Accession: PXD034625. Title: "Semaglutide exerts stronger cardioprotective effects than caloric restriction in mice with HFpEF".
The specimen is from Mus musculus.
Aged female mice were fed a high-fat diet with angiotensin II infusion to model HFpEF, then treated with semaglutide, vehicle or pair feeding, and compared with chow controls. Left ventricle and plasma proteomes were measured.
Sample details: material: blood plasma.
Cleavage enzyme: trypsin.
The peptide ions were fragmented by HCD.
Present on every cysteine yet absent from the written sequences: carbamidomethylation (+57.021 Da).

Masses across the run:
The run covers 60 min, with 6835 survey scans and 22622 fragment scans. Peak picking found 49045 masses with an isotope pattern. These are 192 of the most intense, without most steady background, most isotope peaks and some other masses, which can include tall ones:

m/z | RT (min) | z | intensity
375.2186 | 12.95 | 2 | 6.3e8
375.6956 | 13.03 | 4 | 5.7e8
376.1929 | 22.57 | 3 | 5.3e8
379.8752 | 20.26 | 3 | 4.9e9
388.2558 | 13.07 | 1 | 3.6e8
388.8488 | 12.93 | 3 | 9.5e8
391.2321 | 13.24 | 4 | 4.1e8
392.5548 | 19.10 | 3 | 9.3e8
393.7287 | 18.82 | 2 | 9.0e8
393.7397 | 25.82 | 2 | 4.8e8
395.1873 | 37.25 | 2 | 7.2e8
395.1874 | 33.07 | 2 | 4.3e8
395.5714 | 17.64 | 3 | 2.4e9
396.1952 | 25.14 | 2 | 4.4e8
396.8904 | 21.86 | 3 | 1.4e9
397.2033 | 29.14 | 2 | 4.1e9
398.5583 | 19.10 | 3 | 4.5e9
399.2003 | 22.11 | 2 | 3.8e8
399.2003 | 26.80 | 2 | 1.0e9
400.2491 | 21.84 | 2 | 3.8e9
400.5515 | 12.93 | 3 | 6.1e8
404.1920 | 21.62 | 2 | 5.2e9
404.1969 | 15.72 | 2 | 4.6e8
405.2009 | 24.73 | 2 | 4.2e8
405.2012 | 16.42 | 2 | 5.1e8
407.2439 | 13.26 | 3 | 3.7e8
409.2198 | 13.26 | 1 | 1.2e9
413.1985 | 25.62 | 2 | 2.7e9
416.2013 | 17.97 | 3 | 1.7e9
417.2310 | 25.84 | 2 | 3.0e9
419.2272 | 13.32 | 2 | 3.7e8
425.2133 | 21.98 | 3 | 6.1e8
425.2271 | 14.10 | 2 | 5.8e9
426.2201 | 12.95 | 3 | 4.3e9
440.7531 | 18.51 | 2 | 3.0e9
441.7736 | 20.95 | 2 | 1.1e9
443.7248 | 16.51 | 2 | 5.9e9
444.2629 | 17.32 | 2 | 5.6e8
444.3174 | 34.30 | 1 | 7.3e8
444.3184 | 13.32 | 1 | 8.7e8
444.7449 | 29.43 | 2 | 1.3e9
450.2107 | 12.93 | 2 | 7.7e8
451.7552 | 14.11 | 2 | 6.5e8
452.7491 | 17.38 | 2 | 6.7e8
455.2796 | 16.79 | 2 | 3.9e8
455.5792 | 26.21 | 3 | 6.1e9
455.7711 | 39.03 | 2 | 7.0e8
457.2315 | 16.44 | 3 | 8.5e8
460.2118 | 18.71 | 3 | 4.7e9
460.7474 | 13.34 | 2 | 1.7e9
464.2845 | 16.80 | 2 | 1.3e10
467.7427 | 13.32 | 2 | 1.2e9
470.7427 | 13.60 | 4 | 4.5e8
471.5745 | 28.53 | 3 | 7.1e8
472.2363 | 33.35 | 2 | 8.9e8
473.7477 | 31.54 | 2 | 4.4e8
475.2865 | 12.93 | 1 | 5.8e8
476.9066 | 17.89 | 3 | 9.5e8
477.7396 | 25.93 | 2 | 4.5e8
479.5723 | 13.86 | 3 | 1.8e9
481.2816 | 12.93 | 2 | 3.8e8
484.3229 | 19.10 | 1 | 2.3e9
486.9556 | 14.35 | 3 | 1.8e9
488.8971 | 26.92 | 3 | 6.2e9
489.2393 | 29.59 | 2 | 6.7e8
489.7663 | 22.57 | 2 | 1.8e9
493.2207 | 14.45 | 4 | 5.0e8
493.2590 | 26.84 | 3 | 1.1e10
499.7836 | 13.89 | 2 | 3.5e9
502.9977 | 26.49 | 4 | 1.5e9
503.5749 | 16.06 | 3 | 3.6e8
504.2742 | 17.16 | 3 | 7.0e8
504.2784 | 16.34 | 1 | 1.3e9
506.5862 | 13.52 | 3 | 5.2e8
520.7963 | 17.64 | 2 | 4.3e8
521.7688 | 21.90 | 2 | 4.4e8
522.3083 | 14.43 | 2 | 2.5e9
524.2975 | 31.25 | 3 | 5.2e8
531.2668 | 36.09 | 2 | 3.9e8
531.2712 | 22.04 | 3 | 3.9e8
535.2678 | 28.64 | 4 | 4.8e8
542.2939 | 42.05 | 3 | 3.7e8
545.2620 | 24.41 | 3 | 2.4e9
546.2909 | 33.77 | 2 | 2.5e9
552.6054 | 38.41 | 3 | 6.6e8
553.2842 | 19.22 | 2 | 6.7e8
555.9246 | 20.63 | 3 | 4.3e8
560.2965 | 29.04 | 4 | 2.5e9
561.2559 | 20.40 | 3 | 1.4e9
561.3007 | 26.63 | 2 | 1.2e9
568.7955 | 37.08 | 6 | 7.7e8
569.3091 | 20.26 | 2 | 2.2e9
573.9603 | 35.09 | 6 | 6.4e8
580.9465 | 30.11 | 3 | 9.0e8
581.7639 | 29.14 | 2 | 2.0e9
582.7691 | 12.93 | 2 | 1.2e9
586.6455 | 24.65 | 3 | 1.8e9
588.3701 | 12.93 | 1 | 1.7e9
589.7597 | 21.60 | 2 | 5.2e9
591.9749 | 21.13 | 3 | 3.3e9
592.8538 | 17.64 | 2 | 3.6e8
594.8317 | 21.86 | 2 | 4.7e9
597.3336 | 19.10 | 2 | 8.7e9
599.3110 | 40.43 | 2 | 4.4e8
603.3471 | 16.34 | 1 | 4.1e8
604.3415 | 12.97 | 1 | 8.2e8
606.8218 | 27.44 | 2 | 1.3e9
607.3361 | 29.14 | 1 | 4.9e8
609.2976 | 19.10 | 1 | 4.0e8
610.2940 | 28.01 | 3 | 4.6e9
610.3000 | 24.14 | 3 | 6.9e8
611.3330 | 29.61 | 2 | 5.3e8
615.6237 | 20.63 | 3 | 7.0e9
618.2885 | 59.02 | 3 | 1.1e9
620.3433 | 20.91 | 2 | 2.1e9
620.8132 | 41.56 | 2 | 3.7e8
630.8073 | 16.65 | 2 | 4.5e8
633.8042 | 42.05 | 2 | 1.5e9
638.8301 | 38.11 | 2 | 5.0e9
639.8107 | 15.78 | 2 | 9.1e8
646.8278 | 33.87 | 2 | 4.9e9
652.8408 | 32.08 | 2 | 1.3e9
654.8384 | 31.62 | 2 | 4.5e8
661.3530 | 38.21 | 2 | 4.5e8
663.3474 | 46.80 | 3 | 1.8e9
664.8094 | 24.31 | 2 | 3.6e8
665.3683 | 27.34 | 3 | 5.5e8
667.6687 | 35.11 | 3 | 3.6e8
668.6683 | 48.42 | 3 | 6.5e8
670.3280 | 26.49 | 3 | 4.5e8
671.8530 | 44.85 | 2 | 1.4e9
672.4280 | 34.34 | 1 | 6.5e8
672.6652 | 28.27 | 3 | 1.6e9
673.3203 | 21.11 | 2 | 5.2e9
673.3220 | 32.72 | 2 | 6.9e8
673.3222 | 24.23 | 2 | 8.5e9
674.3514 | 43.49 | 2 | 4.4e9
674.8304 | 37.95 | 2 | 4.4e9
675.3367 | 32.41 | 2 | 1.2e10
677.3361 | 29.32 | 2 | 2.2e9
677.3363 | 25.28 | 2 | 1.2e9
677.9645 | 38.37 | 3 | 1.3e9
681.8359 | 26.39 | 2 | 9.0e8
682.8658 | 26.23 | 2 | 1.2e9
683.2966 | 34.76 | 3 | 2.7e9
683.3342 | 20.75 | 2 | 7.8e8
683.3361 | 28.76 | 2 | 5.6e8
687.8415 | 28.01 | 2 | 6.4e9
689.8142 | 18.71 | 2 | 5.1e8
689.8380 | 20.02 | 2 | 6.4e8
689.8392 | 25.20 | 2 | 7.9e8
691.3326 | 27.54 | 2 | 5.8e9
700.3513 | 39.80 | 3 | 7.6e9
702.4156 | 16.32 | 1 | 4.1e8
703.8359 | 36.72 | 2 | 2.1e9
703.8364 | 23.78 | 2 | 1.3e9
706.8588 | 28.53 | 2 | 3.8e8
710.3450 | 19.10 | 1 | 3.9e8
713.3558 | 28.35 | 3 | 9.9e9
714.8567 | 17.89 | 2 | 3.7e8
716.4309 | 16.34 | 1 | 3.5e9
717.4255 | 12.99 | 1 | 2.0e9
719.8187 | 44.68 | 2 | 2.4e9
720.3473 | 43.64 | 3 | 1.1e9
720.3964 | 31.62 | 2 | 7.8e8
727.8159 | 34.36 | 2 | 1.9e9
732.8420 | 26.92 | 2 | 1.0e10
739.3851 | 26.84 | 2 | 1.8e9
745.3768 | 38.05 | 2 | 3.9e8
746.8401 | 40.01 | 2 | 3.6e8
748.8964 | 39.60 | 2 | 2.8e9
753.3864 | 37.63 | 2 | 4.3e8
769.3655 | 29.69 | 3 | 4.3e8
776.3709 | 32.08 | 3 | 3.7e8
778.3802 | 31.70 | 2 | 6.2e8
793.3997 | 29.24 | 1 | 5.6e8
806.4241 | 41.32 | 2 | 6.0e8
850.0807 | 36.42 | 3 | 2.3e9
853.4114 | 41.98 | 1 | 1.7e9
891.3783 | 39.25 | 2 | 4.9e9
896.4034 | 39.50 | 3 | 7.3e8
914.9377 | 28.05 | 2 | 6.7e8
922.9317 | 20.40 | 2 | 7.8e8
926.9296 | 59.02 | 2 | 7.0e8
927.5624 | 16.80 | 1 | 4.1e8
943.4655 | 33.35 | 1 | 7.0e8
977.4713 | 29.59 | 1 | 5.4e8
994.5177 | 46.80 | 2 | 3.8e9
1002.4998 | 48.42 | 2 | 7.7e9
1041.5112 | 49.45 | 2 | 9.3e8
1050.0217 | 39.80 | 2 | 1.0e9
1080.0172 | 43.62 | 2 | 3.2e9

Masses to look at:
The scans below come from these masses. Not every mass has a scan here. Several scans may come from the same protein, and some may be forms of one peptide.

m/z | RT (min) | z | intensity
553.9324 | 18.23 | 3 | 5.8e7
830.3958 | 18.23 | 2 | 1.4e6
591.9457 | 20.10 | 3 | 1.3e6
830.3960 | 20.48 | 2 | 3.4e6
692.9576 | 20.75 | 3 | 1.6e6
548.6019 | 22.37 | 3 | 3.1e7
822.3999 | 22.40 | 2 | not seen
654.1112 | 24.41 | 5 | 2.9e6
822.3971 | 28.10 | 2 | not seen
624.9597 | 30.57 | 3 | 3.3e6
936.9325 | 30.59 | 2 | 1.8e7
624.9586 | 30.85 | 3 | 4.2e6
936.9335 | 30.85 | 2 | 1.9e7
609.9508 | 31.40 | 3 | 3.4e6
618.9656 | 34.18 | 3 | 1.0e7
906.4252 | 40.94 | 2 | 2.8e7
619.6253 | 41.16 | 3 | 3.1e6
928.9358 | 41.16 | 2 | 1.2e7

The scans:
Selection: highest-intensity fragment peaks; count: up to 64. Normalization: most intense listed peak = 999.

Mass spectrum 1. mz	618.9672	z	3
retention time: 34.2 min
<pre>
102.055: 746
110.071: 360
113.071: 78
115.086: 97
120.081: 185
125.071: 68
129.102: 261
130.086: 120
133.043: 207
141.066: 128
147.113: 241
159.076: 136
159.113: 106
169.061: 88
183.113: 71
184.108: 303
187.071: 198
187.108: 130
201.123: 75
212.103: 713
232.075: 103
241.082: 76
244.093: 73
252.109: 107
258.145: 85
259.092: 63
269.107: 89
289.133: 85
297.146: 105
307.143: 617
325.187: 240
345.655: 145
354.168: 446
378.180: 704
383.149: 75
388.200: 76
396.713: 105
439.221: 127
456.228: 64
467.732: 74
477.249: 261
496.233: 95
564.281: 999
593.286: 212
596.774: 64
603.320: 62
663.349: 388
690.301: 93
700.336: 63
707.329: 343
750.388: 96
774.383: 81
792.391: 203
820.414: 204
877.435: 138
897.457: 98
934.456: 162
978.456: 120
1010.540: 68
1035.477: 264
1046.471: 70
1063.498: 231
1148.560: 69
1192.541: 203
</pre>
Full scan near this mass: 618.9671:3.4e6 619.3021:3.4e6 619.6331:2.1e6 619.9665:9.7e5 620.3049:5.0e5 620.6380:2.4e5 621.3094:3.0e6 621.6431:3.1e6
First choice: (+26.02)-ANLMHNLGGEEVSVACK (confidence 80%)
From: Alpha-2-HS-glycoprotein (Ahsg, P29699), if the peptide is right
Marked peaks: 564.28 = y5, 102.06 = immonium E, 212.10 = b2, 378.18 = y3, 307.14 = y2, 354.17 = b6 2+, 663.35 = y6, 110.07 = immonium H, 707.33 = b6, 184.11 = a2, 1035.48 = y10, 477.25 = y4, 129.10 = y1-H2O, 147.11 = y1, 325.19 = b3, 1063.50 = b10, 593.29 = b5, 133.04 = immonium C(cam), 820.41 = b7, 792.39 = y7, 1192.54 = b11, 187.07 = int(GE), 934.46 = b9, 345.66 = b6-NH3 2+, 877.44 = b8, 159.08 = int(GE-CO), 187.11 = int(VS), 439.22 = b8 2+, 978.46 = y9, 130.09 = y1-NH3, 252.11 = int(HN), 159.11 = int(VS-CO), 297.15 = b5 2+, 232.08 = int(AC), 496.23 = int(NLMH), 690.30 = b6-NH3, 269.11 = int(MH), 169.06 = int(GE-H2O), 289.13 = y2-H2O, 258.15 = int(SVA), 774.38 = y7-H2O, 241.08 = int(EE-H2O), 383.15 = int(MHN), 467.73 = b9 2+, 244.09 = int(GGE), 1046.47 = b10-NH3, 1148.56 = y11, 596.77 = b11 2+, 456.23 = b4, 259.09 = int(EE), 700.34 = y13 2+

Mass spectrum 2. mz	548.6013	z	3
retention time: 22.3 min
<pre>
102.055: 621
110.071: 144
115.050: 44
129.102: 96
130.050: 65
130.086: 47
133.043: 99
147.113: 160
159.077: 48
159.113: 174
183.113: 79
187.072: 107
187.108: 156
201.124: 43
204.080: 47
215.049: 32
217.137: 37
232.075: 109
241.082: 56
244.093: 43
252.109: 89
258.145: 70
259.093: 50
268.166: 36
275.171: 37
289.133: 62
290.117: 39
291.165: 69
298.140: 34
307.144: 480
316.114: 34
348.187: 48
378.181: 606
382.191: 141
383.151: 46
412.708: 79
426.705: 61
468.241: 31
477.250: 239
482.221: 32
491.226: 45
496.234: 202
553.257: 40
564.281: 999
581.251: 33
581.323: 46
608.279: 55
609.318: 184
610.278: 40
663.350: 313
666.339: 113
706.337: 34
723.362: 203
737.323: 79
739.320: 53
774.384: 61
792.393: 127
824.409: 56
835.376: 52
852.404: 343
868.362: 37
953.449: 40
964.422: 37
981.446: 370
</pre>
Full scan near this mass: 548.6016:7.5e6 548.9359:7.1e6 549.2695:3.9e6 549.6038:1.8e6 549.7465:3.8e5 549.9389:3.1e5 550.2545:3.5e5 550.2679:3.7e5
First choice: LMHNLGGEEVSVACK (confidence 99%)
From: Alpha-2-HS-glycoprotein (Ahsg, P29699)
Marked peaks: 564.28 = y5, 102.06 = immonium E, 378.18 = y3, 307.14 = y2, 981.45 = b9, 852.40 = b8, 663.35 = y6, 477.25 = y4, 723.36 = b7, 496.23 = b4, 609.32 = b5, 159.11 = int(VS-CO), 147.11 = y1, 187.11 = int(VS), 110.07 = immonium H, 382.19 = b3, 792.39 = y7, 666.34 = b6, 232.08 = int(AC), 187.07 = int(GE), 133.04 = immonium C(cam), 129.10 = y1-H2O, 252.11 = int(HN), 258.15 = int(SVA), 289.13 = y2-H2O, 426.71 = b8 2+, 774.38 = y7-H2O, 824.41 = a8, 241.08 = int(EE-H2O), 835.38 = b8-NH3, 259.09 = int(EE), 159.08 = int(GE-CO), 204.08 = int(AC-CO), 130.09 = y1-NH3, 383.15 = int(MHN), 581.32 = a5, 491.23 = b9 2+, 115.05 = int(GG), 244.09 = int(GGE), 953.45 = a9, 290.12 = y2-NH3, 964.42 = b9-NH3, 217.14 = a2, 316.11 = int(GEE), 706.34 = b7-NH3, 482.22 = b9-H2O 2+, 468.24 = a4

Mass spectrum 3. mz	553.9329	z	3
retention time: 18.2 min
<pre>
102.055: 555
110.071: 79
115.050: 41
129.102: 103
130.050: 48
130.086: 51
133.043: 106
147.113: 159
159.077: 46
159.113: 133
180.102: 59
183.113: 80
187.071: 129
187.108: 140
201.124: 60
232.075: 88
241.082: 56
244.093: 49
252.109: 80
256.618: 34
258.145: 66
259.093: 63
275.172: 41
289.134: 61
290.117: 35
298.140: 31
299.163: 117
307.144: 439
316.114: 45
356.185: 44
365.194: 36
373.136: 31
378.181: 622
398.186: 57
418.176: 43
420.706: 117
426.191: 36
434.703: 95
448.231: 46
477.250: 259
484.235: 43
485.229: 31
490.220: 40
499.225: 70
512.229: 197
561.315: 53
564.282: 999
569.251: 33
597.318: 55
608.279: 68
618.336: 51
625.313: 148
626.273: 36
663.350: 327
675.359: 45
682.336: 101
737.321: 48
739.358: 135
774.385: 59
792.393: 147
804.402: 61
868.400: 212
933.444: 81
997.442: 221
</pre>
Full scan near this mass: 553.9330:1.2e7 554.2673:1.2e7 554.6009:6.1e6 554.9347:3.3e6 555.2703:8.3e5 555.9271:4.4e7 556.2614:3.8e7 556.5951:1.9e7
Relative to scan 2, this peptide measures about 15.99 Da heavier. Recurring here: that scan's y1, y2, y3, y4, y5, y6 and y7. Shifted by that mass: that scan's b3 to 398.19, b4 to 512.23, b5 to 625.31, b6 to 682.34, b7 to 739.36.
First choice: LM(+15.99)HNLGGEEVSVACK (confidence 85%); else LMH(+15.99)NLGGEEVSVACK (confidence 15%)
Same sequence; the site is what is uncertain.
From: Alpha-2-HS-glycoprotein (Ahsg, P29699)
Marked peaks for the leading candidate: 564.28 = y5, 378.18 = y3, 102.06 = immonium E, 307.14 = y2, 663.35 = y6, 477.25 = y4, 997.44 = b9, 868.40 = b8, 512.23 = b4, 147.11 = y1, 625.31 = b5, 792.39 = y7, 187.11 = int(VS), 739.36 = b7, 159.11 = int(VS-CO), 187.07 = int(GE), 133.04 = immonium C(cam), 129.10 = y1-H2O, 682.34 = b6, 434.70 = b8 2+, 232.08 = int(AC), 933.44 = b9-CH4SO, 252.11 = int(HN), 110.07 = immonium H, 499.23 = b9 2+, 258.15 = int(SVA), 259.09 = int(EE), 289.13 = y2-H2O, 804.40 = b8-CH4SO, 774.39 = y7-H2O, 398.19 = b3, 241.08 = int(EE-H2O), 597.32 = a5, 561.32 = b5-CH4SO, 130.09 = y1-NH3, 618.34 = b6-CH4SO, 244.09 = int(GGE), 159.08 = int(GE-CO), 448.23 = b4-CH4SO, 675.36 = b7-CH4SO, 316.11 = int(GEE), 484.24 = a4, 418.18 = int(SVAC), 115.05 = int(GG), 490.22 = b9-H2O 2+, 365.19 = int(HNL), 426.19 = b8-NH3 2+, 290.12 = y2-NH3, 256.62 = b4 2+, 373.14 = int(GGEE)

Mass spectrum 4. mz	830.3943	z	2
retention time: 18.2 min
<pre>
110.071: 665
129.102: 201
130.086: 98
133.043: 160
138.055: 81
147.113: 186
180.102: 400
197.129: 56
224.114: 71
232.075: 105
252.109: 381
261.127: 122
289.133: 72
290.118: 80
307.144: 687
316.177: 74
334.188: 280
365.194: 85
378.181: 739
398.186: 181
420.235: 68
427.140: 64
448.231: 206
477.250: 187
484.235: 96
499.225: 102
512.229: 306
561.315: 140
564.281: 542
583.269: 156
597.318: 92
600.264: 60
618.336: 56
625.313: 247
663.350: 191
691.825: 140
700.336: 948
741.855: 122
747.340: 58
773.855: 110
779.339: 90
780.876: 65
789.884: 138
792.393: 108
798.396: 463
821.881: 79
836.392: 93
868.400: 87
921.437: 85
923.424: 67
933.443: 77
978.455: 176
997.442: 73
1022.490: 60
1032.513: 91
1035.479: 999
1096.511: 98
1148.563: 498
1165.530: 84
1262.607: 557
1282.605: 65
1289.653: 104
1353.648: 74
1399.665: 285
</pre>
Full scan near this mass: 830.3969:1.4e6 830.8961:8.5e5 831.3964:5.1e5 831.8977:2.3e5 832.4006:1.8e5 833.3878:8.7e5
The same neutral mass as scan 3, at another charge and at about the same time. The peaks in common include scan 3's b9 2+, y1, y2, y3, y4, y5, y6 and y7.
First choice: LM(+15.99)HNLGGEEVSVACK (confidence 99%)
From: Alpha-2-HS-glycoprotein (Ahsg, P29699)
Marked peaks: 1035.48 = y10, 700.34 = y13 2+, 378.18 = y3, 307.14 = y2, 110.07 = immonium H, 1262.61 = y12, 564.28 = y5, 1148.56 = y11, 798.40 = prec-CH4SO 2+, 252.11 = int(HN), 512.23 = b4, 1399.67 = y13, 334.19 = b3-CH4SO, 625.31 = b5, 448.23 = b4-CH4SO, 129.10 = y1-H2O, 663.35 = y6, 477.25 = y4, 147.11 = y1, 398.19 = b3, 978.46 = y9, 133.04 = immonium C(cam), 583.27 = b11-H2O 2+, 691.83 = y13-NH3 2+, 561.32 = b5-CH4SO, 741.86 = y14-CH4SO 2+, 261.13 = b2, 773.86 = y14 2+, 792.39 = y7, 232.08 = int(AC), 1289.65 = b13-CH4SO, 499.23 = b9 2+, 130.09 = y1-NH3, 1096.51 = b10, 484.24 = a4, 597.32 = a5, 1032.51 = b10-CH4SO, 868.40 = b8, 365.19 = int(HNL), 921.44 = y8, 1165.53 = b11-H2O, 290.12 = y2-NH3, 821.88 = prec-NH3 2+, 933.44 = b9-CH4SO, 1353.65 = b13, 997.44 = b9, 289.13 = y2-H2O, 224.11 = int(HN-CO), 1282.61 = b12, 618.34 = b6-CH4SO, 197.13 = b2-CH4SO

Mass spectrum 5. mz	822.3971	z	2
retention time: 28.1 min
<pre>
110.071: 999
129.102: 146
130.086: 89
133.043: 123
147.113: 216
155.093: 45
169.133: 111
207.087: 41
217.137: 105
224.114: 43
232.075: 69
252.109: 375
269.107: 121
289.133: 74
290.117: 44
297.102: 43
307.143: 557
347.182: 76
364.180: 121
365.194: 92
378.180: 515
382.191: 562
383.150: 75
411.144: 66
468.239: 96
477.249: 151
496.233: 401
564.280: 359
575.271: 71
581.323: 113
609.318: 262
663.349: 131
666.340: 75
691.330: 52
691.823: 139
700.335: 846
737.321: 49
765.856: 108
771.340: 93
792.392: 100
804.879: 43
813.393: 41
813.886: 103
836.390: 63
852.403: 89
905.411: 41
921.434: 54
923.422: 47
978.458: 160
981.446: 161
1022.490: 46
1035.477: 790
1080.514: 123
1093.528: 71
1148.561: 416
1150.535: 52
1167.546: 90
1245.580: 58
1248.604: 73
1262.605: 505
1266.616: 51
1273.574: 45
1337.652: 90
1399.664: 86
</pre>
Same neutral mass as scan 2, in a different charge state, but 6 min later. The peaks in common include that scan's b9, y1, y2, y3, y4, y5, y6 and y7.
First choice: LMHNLGGEEVSVACK (confidence 99%)
From: Alpha-2-HS-glycoprotein (Ahsg, P29699)
Marked peaks: 110.07 = immonium H, 700.34 = y13 2+, 1035.48 = y10, 382.19 = b3, 307.14 = y2, 378.18 = y3, 1262.61 = y12, 1148.56 = y11, 496.23 = b4, 252.11 = int(HN), 564.28 = y5, 609.32 = b5, 147.11 = y1, 981.45 = b9, 978.46 = y9, 477.25 = y4, 129.10 = y1-H2O, 691.82 = y13-NH3 2+, 663.35 = y6, 133.04 = immonium C(cam), 1080.51 = b10, 364.18 = b3-H2O, 269.11 = int(MH), 581.32 = a5, 765.86 = y14 2+, 217.14 = a2, 813.89 = prec-NH3 2+, 792.39 = y7, 468.24 = a4, 365.19 = int(HNL), 1167.55 = b11, 1337.65 = b13, 130.09 = y1-NH3, 852.40 = b8, 1399.66 = y13, 383.15 = int(MHN), 666.34 = b6, 289.13 = y2-H2O, 1248.60 = b12-H2O, 575.27 = b11-H2O 2+, 232.08 = int(AC), 1245.58 = y12-NH3, 921.43 = y8, 691.33 = y13-H2O 2+, 1266.62 = b12, 290.12 = y2-NH3, 224.11 = int(HN-CO), 813.39 = prec-H2O 2+

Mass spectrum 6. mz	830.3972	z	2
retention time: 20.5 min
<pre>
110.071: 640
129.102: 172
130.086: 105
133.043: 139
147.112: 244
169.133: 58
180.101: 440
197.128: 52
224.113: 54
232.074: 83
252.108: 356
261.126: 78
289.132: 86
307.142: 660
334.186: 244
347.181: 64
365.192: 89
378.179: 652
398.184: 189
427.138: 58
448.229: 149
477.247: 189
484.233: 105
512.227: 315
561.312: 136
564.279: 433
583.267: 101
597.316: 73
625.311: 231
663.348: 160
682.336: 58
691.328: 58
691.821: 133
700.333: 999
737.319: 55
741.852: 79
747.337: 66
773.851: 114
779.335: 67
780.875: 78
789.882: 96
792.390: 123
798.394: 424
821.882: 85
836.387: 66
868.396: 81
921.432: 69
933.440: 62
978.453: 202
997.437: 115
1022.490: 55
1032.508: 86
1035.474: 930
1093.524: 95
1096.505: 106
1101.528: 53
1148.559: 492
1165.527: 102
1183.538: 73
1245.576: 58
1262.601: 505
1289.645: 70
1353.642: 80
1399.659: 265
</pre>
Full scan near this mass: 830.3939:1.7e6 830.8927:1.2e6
The same neutral mass as scan 3, at another charge, but 2 min later. Shared peaks include scan 3's b9, y1, y2, y3, y4, y5, y6 and y7.
First choice: LM(+15.99)HNLGGEEVSVACK (confidence 99%)
From: Alpha-2-HS-glycoprotein (Ahsg, P29699)
Marked peaks: 700.33 = y13 2+, 1035.47 = y10, 307.14 = y2, 378.18 = y3, 110.07 = immonium H, 1262.60 = y12, 1148.56 = y11, 564.28 = y5, 798.39 = prec-CH4SO 2+, 252.11 = int(HN), 512.23 = b4, 1399.66 = y13, 147.11 = y1, 334.19 = b3-CH4SO, 625.31 = b5, 978.45 = y9, 477.25 = y4, 398.18 = b3, 129.10 = y1-H2O, 663.35 = y6, 448.23 = b4-CH4SO, 133.04 = immonium C(cam), 561.31 = b5-CH4SO, 691.82 = y13-NH3 2+, 792.39 = y7, 997.44 = b9, 773.85 = y14 2+, 1096.51 = b10, 484.23 = a4, 130.09 = y1-NH3, 1165.53 = b11-H2O, 583.27 = b11-H2O 2+, 365.19 = int(HNL), 289.13 = y2-H2O, 1032.51 = b10-CH4SO, 821.88 = prec-NH3 2+, 232.07 = int(AC), 868.40 = b8, 1353.64 = b13, 741.85 = y14-CH4SO 2+, 261.13 = b2, 597.32 = a5, 1183.54 = b11, 1289.65 = b13-CH4SO, 921.43 = y8, 933.44 = b9-CH4SO, 682.34 = b6, 1245.58 = y12-NH3, 691.33 = y13-H2O 2+, 224.11 = int(HN-CO), 197.13 = b2-CH4SO

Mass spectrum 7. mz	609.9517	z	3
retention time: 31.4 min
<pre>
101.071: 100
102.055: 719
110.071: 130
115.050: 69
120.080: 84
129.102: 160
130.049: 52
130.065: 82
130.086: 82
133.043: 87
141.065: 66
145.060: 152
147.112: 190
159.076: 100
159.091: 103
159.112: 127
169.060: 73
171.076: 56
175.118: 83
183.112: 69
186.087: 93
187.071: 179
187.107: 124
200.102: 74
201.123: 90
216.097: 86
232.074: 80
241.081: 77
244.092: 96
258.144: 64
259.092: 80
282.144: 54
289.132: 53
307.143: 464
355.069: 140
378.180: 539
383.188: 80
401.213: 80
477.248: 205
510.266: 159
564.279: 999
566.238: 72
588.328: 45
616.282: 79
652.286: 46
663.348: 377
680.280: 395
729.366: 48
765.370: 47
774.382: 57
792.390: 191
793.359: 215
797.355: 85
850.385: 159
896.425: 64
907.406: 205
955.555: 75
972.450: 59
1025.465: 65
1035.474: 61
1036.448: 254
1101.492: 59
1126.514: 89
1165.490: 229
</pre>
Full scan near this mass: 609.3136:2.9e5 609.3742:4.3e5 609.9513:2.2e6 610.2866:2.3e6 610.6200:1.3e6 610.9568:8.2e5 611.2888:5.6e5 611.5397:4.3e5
First choice: AN(-17.03)LM(+15.99)HNLGGEEVSVACK (confidence 50%); else ANLM(+15.99)HN(-17.03)LGGEEVSVACK (confidence 10%); else AN(-17.03)LMH(+15.99)NLGGEEVSVACK (confidence 5%)
Same sequence; the site is what is uncertain.
From: Alpha-2-HS-glycoprotein (Ahsg, P29699), if the peptide is right
Marked peaks for the leading candidate: 564.28 = y5, 102.06 = immonium E, 378.18 = y3, 307.14 = y2, 680.28 = b6, 663.35 = y6, 1036.45 = b10, 1165.49 = b11, 793.36 = b7, 477.25 = y4, 907.41 = b9, 792.39 = y7, 147.11 = y1, 187.07 = int(GE), 129.10 = y1-H2O, 850.39 = b8, 110.07 = immonium H, 159.11 = int(VS-CO), 187.11 = int(VS), 159.08 = int(GE-CO), 244.09 = int(GGE), 133.04 = immonium C(cam), 130.09 = y1-NH3, 232.07 = int(AC), 259.09 = int(EE), 616.28 = b6-CH4SO, 241.08 = int(EE-H2O), 169.06 = b2, 566.24 = b5, 115.05 = int(GG), 141.07 = a2, 258.14 = int(SVA), 1035.47 = y10, 972.45 = b10-CH4SO, 1101.49 = b11-CH4SO, 774.38 = y7-H2O, 282.14 = b3, 289.13 = y2-H2O, 729.37 = b7-CH4SO, 765.37 = a7, 652.29 = a6

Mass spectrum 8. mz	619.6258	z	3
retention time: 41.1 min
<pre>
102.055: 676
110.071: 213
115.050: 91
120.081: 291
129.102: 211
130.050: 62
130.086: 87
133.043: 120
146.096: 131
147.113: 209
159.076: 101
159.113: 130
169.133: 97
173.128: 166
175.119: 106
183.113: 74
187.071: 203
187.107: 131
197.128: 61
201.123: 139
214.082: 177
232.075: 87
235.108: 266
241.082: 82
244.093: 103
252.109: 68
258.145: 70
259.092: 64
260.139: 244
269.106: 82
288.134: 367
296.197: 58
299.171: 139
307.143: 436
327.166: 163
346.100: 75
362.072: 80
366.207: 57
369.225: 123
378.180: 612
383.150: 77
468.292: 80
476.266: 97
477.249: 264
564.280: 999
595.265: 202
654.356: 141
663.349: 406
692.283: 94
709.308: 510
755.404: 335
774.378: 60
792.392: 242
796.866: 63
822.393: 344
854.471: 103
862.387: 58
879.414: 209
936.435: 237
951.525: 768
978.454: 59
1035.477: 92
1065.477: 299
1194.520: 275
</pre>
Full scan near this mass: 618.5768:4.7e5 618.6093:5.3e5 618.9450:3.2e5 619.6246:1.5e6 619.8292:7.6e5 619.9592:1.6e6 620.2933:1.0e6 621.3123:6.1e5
Against scan 2, the neutral mass is about 213.07 Da heavier. Recurring here: that scan's y1, y2, y3, y4, y5, y6 and y7. Shifted by that mass: scan 2's b3 to 595.27 (b5 here), b4 to 709.31 (b6 here), b5 to 822.39 (b7 here), b6 to 879.41 (b8 here), b7 to 936.44 (b9 here).
First choice: (+27.99)-ANLMHNLGGEEVSVACK (confidence 85%)
From: Alpha-2-HS-glycoprotein (Ahsg, P29699)
Marked peaks: 564.28 = y5, 102.06 = immonium E, 378.18 = y3, 709.31 = b6, 307.14 = y2, 663.35 = y6, 822.39 = b7, 1065.48 = b10, 1194.52 = b11, 477.25 = y4, 792.39 = y7, 936.44 = b9, 110.07 = immonium H, 129.10 = y1-H2O, 147.11 = y1, 879.41 = b8, 187.07 = int(GE), 595.27 = b5, 214.08 = b2, 327.17 = b3, 299.17 = a3, 187.11 = int(VS), 159.11 = int(VS-CO), 133.04 = immonium C(cam), 244.09 = int(GGE), 159.08 = int(GE-CO), 692.28 = b6-NH3, 1035.48 = y10, 115.05 = int(GG), 232.08 = int(AC), 130.09 = y1-NH3, 241.08 = int(EE-H2O), 269.11 = int(MH), 383.15 = int(MHN), 258.15 = int(SVA), 252.11 = int(HN), 259.09 = int(EE), 774.38 = y7-H2O, 978.45 = y9, 862.39 = b8-NH3

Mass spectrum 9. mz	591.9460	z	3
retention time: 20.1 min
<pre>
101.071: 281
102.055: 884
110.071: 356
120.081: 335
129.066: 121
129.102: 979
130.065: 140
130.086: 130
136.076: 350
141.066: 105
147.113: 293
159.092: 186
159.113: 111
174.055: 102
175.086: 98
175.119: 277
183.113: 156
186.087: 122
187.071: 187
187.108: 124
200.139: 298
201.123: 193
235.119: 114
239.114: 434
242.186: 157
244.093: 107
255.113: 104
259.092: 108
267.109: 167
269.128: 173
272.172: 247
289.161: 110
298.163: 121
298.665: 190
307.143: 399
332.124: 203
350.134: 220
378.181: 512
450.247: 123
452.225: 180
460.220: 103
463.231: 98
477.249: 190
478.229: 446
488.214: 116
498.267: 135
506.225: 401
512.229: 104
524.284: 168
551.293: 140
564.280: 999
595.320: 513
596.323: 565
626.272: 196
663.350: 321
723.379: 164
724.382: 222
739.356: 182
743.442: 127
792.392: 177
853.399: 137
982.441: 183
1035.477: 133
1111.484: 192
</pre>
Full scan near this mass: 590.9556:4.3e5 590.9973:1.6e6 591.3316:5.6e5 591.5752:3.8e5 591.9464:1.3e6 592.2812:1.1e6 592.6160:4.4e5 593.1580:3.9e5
Relative to scan 6, this peptide measures about 114.04 Da heavier. Shared peaks include that scan's y1, y2, y3, y4, y5, y6, y7 and y10. Moved by the same mass: scan 6's b3 to 512.23 (b4 here), b4 to 626.27 (b5 here), b5 to 739.36 (b6 here), b8 to 982.44 (b9 here), b9 to 1111.48 (b10 here).
First choice: NLM(+15.99)HNLGGEEVSVACK (confidence 90%); else NLMH(+15.99)NLGGEEVSVACK (confidence 10%)
Same sequence; the site is what is uncertain.
From: Alpha-2-HS-glycoprotein (Ahsg, P29699)
Marked peaks for the leading candidate: 564.28 = y5, 129.10 = y1-H2O, 102.06 = immonium E, 378.18 = y3, 307.14 = y2, 110.07 = immonium H, 663.35 = y6, 200.14 = a2, 147.11 = y1, 626.27 = b5, 1111.48 = b10, 477.25 = y4, 982.44 = b9, 739.36 = b6, 792.39 = y7, 853.40 = b8, 1035.48 = y10, 130.09 = y1-NH3, 244.09 = int(GGE), 512.23 = b4, 460.22 = y4-NH3

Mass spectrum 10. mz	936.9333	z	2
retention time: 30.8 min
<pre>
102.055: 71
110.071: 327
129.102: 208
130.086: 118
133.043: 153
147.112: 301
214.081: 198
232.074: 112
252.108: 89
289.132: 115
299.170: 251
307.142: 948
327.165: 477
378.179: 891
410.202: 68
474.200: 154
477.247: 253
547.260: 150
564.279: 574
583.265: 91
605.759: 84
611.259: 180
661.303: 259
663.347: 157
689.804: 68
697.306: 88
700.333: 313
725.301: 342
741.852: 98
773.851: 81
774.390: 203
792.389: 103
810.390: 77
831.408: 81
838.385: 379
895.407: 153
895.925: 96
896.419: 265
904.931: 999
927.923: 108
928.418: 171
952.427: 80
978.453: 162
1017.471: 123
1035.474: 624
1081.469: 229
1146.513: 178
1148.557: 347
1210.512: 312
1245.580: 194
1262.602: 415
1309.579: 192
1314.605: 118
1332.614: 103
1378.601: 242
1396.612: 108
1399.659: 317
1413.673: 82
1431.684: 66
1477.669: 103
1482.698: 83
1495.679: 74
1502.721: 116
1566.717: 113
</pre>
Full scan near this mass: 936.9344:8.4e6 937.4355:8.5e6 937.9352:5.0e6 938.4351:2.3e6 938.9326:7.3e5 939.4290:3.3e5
Relative to scan 8, the neutral mass is about 16.00 Da heavier. Shared peaks include scan 8's y2, y3, y4, y5, y6, y7, y9 and y10. Shifted by that mass: that scan's b5 to 611.26, b6 to 725.30, b7 to 838.39, b8 to 895.41, b9 to 952.43.
First choice: (+27.99)-ANLM(+15.99)HNLGGEEVSVACK (confidence 85%)
From: Alpha-2-HS-glycoprotein (Ahsg, P29699)
Marked peaks: 904.93 = prec-CH4SO 2+, 307.14 = y2, 378.18 = y3, 1035.47 = y10, 564.28 = y5, 327.17 = b3, 1262.60 = y12, 838.39 = b7, 1148.56 = y11, 725.30 = b6, 110.07 = immonium H, 1399.66 = y13, 700.33 = y13 2+, 1210.51 = b11, 147.11 = y1, 661.30 = b6-CH4SO, 477.25 = y4, 299.17 = a3, 1378.60 = b13-H2O, 1081.47 = b10, 129.10 = y1-H2O, 774.39 = b7-CH4SO, 214.08 = b2, 1245.58 = y12-NH3, 1309.58 = b12, 611.26 = b5, 1146.51 = b11-CH4SO, 928.42 = prec-NH3 2+, 978.45 = y9, 663.35 = y6, 474.20 = b4, 895.41 = b8, 133.04 = immonium C(cam), 547.26 = b5-CH4SO, 1017.47 = y10-H2O, 130.09 = y1-NH3, 1502.72 = b15-CH4SO, 289.13 = y2-H2O, 1566.72 = b15, 232.07 = int(AC), 1396.61 = b13, 927.92 = prec-H2O 2+, 1477.67 = b14-H2O, 1332.61 = b13-CH4SO, 792.39 = y7, 741.85 = y14-CH4SO 2+, 583.27 = a5, 252.11 = int(HN), 697.31 = a6, 605.76 = b11 2+, 1482.70 = y14-CH4SO, 773.85 = y14 2+, 831.41 = b8-CH4SO, 952.43 = b9, 810.39 = a7, 1495.68 = b14, 102.06 = immonium E, 689.80 = b13-H2O 2+, 410.20 = b4-CH4SO, 1431.68 = b14-CH4SO

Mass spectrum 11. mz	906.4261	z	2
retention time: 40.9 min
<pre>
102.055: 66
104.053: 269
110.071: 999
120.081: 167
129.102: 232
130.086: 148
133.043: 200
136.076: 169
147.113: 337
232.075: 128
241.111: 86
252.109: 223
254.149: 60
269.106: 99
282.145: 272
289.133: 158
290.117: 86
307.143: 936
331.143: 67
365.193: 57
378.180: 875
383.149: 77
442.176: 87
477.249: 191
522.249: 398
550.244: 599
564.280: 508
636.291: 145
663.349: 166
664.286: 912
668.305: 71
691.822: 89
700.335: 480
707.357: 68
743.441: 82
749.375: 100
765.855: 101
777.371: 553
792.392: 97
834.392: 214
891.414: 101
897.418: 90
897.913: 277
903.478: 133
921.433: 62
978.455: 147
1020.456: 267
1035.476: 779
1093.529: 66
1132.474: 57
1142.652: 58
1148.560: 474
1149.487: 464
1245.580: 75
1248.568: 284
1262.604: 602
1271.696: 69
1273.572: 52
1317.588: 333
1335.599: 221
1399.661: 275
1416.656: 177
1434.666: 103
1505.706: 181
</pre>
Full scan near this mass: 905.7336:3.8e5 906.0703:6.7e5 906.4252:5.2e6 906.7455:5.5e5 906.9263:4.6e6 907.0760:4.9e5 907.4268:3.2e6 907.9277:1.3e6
Against scan 8, this peptide measures about 45.02 Da lighter. Recurring here: that scan's y2, y3, y4, y5, y6, y7, y9 and y10. Moved by the same mass: scan 8's b3 to 282.15, b5 to 550.24, b6 to 664.29, b7 to 777.37, b8 to 834.39.
First choice: AN(-17.03)LMHNLGGEEVSVACK (confidence 70%)
From: Alpha-2-HS-glycoprotein (Ahsg, P29699), if the peptide is right
Marked peaks: 110.07 = immonium H, 307.14 = y2, 664.29 = b6, 378.18 = y3, 1035.48 = y10, 1262.60 = y12, 550.24 = b5, 777.37 = b7, 564.28 = y5, 700.34 = y13 2+, 1148.56 = y11, 522.25 = a5, 147.11 = y1, 1317.59 = b13-H2O, 1248.57 = b12, 897.91 = prec-NH3 2+, 1399.66 = y13, 282.15 = b3, 104.05 = immonium M, 1020.46 = b10, 129.10 = y1-H2O, 252.11 = int(HN), 1335.60 = b13, 834.39 = b8, 133.04 = immonium C(cam), 477.25 = y4, 1505.71 = b15, 1416.66 = b14-H2O, 663.35 = y6, 289.13 = y2-H2O, 130.09 = y1-NH3, 978.46 = y9, 636.29 = a6, 232.08 = int(AC), 1434.67 = b14, 891.41 = b9, 765.86 = y14 2+, 749.38 = a7, 269.11 = int(MH), 792.39 = y7, 897.42 = prec-H2O 2+, 691.82 = y13-NH3 2+, 290.12 = y2-NH3, 241.11 = int(MH-CO), 383.15 = int(MHN), 1245.58 = y12-NH3, 668.31 = b13 2+, 331.14 = int(VAC), 102.06 = immonium E, 921.43 = y8, 254.15 = a3, 1132.47 = b11-NH3, 365.19 = int(HNL)

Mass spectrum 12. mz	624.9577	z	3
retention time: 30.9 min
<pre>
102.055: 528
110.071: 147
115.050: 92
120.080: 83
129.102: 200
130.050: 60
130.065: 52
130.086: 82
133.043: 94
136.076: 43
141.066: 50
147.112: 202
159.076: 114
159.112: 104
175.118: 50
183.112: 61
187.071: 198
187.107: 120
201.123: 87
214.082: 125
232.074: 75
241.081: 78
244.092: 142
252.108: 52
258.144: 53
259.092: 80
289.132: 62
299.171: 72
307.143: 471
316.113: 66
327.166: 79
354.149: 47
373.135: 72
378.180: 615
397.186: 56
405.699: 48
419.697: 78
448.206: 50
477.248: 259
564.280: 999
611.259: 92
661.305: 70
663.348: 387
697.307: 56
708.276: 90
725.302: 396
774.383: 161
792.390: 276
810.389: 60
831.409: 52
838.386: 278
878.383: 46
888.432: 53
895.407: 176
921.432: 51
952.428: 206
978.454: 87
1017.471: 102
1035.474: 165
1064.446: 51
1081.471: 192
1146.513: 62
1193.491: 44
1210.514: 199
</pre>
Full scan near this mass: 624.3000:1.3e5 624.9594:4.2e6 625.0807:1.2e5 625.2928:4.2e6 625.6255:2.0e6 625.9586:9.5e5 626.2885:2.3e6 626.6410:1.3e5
Same neutral mass as scan 10, at another charge and at about the same time. Shared peaks include scan 10's y2, y3, y4, y5, y6, y7, y9 and y10.
First choice: (+27.99)-ANLM(+15.99)HNLGGEEVSVACK (confidence 80%); else (+27.99)-ANLMH(+15.99)NLGGEEVSVACK (confidence 5%)
Same sequence; the site is what is uncertain.
From: Alpha-2-HS-glycoprotein (Ahsg, P29699)
Marked peaks for the leading candidate: 564.28 = y5, 378.18 = y3, 102.06 = immonium E, 307.14 = y2, 725.30 = b6, 663.35 = y6, 838.39 = b7, 792.39 = y7, 477.25 = y4, 952.43 = b9, 147.11 = y1, 129.10 = y1-H2O, 1210.51 = b11, 187.07 = int(GE), 1081.47 = b10, 895.41 = b8, 1035.47 = y10, 774.38 = y7-H2O, 110.07 = immonium H, 244.09 = int(GGE), 214.08 = b2, 187.11 = int(VS), 159.08 = int(GE-CO), 159.11 = int(VS-CO), 1017.47 = y10-H2O, 133.04 = immonium C(cam), 611.26 = b5, 115.05 = int(GG), 708.28 = b6-NH3, 978.45 = y9, 130.09 = y1-NH3, 259.09 = int(EE), 327.17 = b3, 419.70 = b7 2+, 241.08 = int(EE-H2O), 232.07 = int(AC), 299.17 = a3, 373.14 = int(GGEE), 661.31 = b6-CH4SO, 316.11 = int(GEE), 289.13 = y2-H2O, 1146.51 = b11-CH4SO, 810.39 = a7, 697.31 = a6, 258.14 = int(SVA), 888.43 = b9-CH4SO, 831.41 = b8-CH4SO, 252.11 = int(HN), 921.43 = y8, 1064.45 = b10-NH3, 448.21 = b8 2+, 354.15 = b6-H2O 2+, 878.38 = b8-NH3, 1193.49 = b11-NH3

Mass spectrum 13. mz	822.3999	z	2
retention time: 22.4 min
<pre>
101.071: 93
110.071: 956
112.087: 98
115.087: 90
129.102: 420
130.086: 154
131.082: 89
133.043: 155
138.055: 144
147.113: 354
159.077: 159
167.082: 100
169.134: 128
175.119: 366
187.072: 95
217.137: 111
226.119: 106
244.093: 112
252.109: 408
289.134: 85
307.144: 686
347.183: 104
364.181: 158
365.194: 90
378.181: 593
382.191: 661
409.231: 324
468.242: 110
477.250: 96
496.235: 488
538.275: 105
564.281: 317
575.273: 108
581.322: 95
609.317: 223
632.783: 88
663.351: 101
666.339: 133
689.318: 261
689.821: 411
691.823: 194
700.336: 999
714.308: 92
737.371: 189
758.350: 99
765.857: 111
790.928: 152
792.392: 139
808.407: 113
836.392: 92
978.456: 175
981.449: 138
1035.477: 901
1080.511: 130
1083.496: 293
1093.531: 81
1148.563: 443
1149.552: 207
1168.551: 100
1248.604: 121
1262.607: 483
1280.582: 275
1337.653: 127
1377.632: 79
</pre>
Same neutral mass as scan 2, at another charge and at about the same time. Shared peaks include scan 2's b9, y1, y2, y3, y4, y5, y6 and y7.
First choice: LMHNLGGEEVSVACK (confidence 99%)
From: Alpha-2-HS-glycoprotein (Ahsg, P29699)
Marked peaks: 700.34 = y13 2+, 110.07 = immonium H, 1035.48 = y10, 307.14 = y2, 382.19 = b3, 378.18 = y3, 496.24 = b4, 1262.61 = y12, 1148.56 = y11, 129.10 = y1-H2O, 252.11 = int(HN), 147.11 = y1, 564.28 = y5, 609.32 = b5, 691.82 = y13-NH3 2+, 978.46 = y9, 159.08 = int(GE-CO), 364.18 = b3-H2O, 133.04 = immonium C(cam), 130.09 = y1-NH3, 792.39 = y7, 981.45 = b9, 666.34 = b6, 1080.51 = b10, 1337.65 = b13, 1248.60 = b12-H2O, 244.09 = int(GGE), 217.14 = a2, 765.86 = y14 2+, 468.24 = a4, 575.27 = b11-H2O 2+, 663.35 = y6, 477.25 = y4, 187.07 = int(GE), 581.32 = a5, 365.19 = int(HNL), 289.13 = y2-H2O

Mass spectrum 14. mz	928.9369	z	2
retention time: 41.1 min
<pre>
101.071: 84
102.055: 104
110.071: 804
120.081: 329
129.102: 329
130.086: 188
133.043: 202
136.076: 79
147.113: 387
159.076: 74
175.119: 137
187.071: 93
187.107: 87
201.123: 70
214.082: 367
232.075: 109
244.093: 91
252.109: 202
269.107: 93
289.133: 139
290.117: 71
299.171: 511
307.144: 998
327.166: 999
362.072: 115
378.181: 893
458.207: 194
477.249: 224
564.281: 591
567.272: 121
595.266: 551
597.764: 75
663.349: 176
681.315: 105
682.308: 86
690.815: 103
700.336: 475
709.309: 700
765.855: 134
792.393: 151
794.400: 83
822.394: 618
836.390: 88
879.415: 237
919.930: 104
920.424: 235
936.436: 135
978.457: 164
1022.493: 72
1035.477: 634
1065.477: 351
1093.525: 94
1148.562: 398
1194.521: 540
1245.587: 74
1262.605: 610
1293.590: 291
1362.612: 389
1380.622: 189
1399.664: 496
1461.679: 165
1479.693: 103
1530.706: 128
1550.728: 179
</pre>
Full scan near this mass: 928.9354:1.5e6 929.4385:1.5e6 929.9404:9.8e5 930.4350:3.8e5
The same neutral mass as scan 8, in a different charge state and at about the same time. Shared peaks include that scan's y2, y3, y4, y5, y6, y7, y9 and y10.
First choice: (+27.99)-ANLMHNLGGEEVSVACK (confidence 80%)
From: Alpha-2-HS-glycoprotein (Ahsg, P29699), if the peptide is right
Marked peaks: 327.17 = b3, 307.14 = y2, 378.18 = y3, 110.07 = immonium H, 709.31 = b6, 1035.48 = y10, 822.39 = b7, 1262.61 = y12, 564.28 = y5, 595.27 = b5, 1194.52 = b11, 299.17 = a3, 1399.66 = y13, 700.34 = y13 2+, 1148.56 = y11, 1362.61 = b13-H2O, 147.11 = y1, 214.08 = b2, 1065.48 = b10, 129.10 = y1-H2O, 1293.59 = b12, 879.42 = b8, 920.42 = prec-NH3 2+, 477.25 = y4, 133.04 = immonium C(cam), 252.11 = int(HN), 458.21 = b4, 1380.62 = b13, 130.09 = y1-NH3, 1550.73 = b15, 663.35 = y6, 1461.68 = b14-H2O, 978.46 = y9, 792.39 = y7, 289.13 = y2-H2O, 936.44 = b9, 765.86 = y14 2+, 1530.71 = y14, 567.27 = a5, 232.08 = int(AC), 681.32 = a6, 919.93 = prec-H2O 2+, 102.06 = immonium E, 690.82 = b13 2+, 1479.69 = b14, 187.07 = int(GE), 269.11 = int(MH), 244.09 = int(GGE), 187.11 = int(VS), 682.31 = b13-NH3 2+, 794.40 = a7, 597.76 = b11 2+, 1245.59 = y12-NH3, 159.08 = int(GE-CO), 290.12 = y2-NH3

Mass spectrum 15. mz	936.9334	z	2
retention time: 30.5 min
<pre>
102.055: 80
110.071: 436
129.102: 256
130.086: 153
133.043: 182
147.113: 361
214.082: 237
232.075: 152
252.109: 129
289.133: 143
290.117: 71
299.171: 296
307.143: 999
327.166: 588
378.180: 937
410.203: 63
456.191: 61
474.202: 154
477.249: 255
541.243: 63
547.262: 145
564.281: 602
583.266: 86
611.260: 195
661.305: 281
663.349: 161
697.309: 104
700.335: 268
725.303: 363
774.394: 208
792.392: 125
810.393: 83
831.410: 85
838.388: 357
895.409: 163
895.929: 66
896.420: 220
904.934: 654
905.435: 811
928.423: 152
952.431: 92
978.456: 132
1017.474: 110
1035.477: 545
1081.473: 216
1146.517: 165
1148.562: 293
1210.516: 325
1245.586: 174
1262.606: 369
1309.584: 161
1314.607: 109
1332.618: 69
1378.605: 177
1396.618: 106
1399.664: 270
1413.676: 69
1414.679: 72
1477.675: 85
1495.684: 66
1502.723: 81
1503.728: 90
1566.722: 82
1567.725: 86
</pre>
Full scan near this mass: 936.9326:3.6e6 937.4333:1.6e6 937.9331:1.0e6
Same precursor as scan 10 and at about the same time. The peaks in common include scan 10's y6, y7, y9, y10, y11, y12, y13 and y13 2+.
First choice: (+27.99)-ANLM(+15.99)HNLGGEEVSVACK (confidence 80%)
From: Alpha-2-HS-glycoprotein (Ahsg, P29699), if the peptide is right
Marked peaks: 307.14 = y2, 378.18 = y3, 905.44 = prec-CH4SO 2+ isotope, 904.93 = prec-CH4SO 2+, 564.28 = y5, 327.17 = b3, 1035.48 = y10, 110.07 = immonium H, 1262.61 = y12, 725.30 = b6, 147.11 = y1, 838.39 = b7, 1210.52 = b11, 299.17 = a3, 1148.56 = y11, 661.31 = b6-CH4SO, 1399.66 = y13, 700.34 = y13 2+, 129.10 = y1-H2O, 477.25 = y4, 214.08 = b2, 1081.47 = b10, 774.39 = b7-CH4SO, 611.26 = b5, 133.04 = immonium C(cam), 1378.61 = b13-H2O, 1245.59 = y12-NH3, 1146.52 = b11-CH4SO, 895.41 = b8, 663.35 = y6, 1309.58 = b12, 474.20 = b4, 130.09 = y1-NH3, 928.42 = prec-NH3 2+, 232.08 = int(AC), 547.26 = b5-CH4SO, 289.13 = y2-H2O, 978.46 = y9, 252.11 = int(HN), 792.39 = y7, 1017.47 = y10-H2O, 1396.62 = b13, 697.31 = a6, 952.43 = b9, 1503.73 = b15-CH4SO isotope, 1567.73 = b15 isotope, 583.27 = a5, 831.41 = b8-CH4SO, 1477.68 = b14-H2O, 810.39 = a7, 1566.72 = b15, 1502.72 = b15-CH4SO, 102.06 = immonium E, 290.12 = y2-NH3, 1332.62 = b13-CH4SO, 1495.68 = b14, 541.24 = b10 2+, 410.20 = b4-CH4SO, 456.19 = b4-H2O

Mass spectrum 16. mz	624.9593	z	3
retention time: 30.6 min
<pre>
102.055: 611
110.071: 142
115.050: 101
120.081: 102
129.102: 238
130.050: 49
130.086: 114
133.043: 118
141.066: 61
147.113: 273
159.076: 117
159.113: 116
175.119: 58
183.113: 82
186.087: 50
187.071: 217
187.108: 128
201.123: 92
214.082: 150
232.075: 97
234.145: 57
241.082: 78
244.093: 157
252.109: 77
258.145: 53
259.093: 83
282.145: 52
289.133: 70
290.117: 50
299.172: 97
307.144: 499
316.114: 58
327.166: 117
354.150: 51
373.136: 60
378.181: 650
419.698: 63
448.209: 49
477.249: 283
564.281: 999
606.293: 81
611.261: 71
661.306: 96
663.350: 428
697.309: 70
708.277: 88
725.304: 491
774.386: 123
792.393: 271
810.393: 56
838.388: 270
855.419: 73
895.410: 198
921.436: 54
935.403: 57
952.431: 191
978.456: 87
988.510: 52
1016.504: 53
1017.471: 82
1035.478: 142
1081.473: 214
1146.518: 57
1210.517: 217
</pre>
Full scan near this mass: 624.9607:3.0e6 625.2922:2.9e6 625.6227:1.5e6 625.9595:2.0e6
The same neutral mass as scan 10, at another charge and at about the same time. The peaks in common include that scan's y2, y3, y4, y5, y6, y7, y9 and y10.
First choice: (+27.99)-ANLM(+15.99)HNLGGEEVSVACK (confidence 80%); else (+27.99)-ANLMH(+15.99)NLGGEEVSVACK (confidence 5%)
Same sequence; the site is what is uncertain.
From: Alpha-2-HS-glycoprotein (Ahsg, P29699)
Marked peaks for the leading candidate: 564.28 = y5, 378.18 = y3, 102.06 = immonium E, 307.14 = y2, 725.30 = b6, 663.35 = y6, 477.25 = y4, 147.11 = y1, 792.39 = y7, 838.39 = b7, 129.10 = y1-H2O, 187.07 = int(GE), 1210.52 = b11, 1081.47 = b10, 895.41 = b8, 952.43 = b9, 244.09 = int(GGE), 214.08 = b2, 110.07 = immonium H, 1035.48 = y10, 187.11 = int(VS), 774.39 = y7-H2O, 133.04 = immonium C(cam), 159.08 = int(GE-CO), 327.17 = b3, 159.11 = int(VS-CO), 130.09 = y1-NH3, 115.05 = int(GG), 232.08 = int(AC), 299.17 = a3, 661.31 = b6-CH4SO, 708.28 = b6-NH3, 978.46 = y9, 259.09 = int(EE), 1017.47 = y10-H2O, 241.08 = int(EE-H2O), 252.11 = int(HN), 611.26 = b5, 697.31 = a6, 289.13 = y2-H2O, 419.70 = b7 2+, 373.14 = int(GGEE), 316.11 = int(GEE), 1146.52 = b11-CH4SO, 935.40 = b9-NH3, 810.39 = a7, 921.44 = y8, 258.15 = int(SVA), 354.15 = b6-H2O 2+, 290.12 = y2-NH3, 186.09 = a2, 448.21 = b8 2+

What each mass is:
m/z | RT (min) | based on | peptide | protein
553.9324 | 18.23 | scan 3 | LM(+15.99)HNLGGEEVSVACK (site uncertain) | Ahsg
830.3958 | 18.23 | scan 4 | LM(+15.99)HNLGGEEVSVACK | Ahsg
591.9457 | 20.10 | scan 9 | NLM(+15.99)HNLGGEEVSVACK (site uncertain) | Ahsg
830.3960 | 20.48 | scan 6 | LM(+15.99)HNLGGEEVSVACK | Ahsg
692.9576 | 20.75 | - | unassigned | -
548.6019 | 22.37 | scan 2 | LMHNLGGEEVSVACK | Ahsg
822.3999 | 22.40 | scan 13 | LMHNLGGEEVSVACK | Ahsg
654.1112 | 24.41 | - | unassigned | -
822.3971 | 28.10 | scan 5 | LMHNLGGEEVSVACK | Ahsg
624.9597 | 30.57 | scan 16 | (+27.99)-ANLM(+15.99)HNLGGEEVSVACK (site uncertain) | Ahsg
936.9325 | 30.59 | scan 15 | (+27.99)-ANLM(+15.99)HNLGGEEVSVACK (uncertain) | Ahsg, if the peptide is right
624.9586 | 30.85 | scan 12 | (+27.99)-ANLM(+15.99)HNLGGEEVSVACK (site uncertain) | Ahsg
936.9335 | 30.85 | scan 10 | (+27.99)-ANLM(+15.99)HNLGGEEVSVACK | Ahsg
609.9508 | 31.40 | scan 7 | AN(-17.03)LM(+15.99)HNLGGEEVSVACK (only a guess) | Ahsg, if the peptide is right
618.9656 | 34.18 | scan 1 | (+26.02)-ANLMHNLGGEEVSVACK (uncertain) | Ahsg, if the peptide is right
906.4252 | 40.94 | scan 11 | AN(-17.03)LMHNLGGEEVSVACK (uncertain) | Ahsg, if the peptide is right
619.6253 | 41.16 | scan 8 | (+27.99)-ANLMHNLGGEEVSVACK | Ahsg
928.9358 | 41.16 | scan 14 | (+27.99)-ANLMHNLGGEEVSVACK (uncertain) | Ahsg, if the peptide is right

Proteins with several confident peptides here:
- Scans 2, 3, 4, 5, 6, 8, 9, 10, 12, 13 and 16: 3 peptides of Alpha-2-HS-glycoprotein (Ahsg, P29699). These scans cover residues 232-248 of its 345 residues. Scans 1, 7, 11, 14 and 15 may belong here too.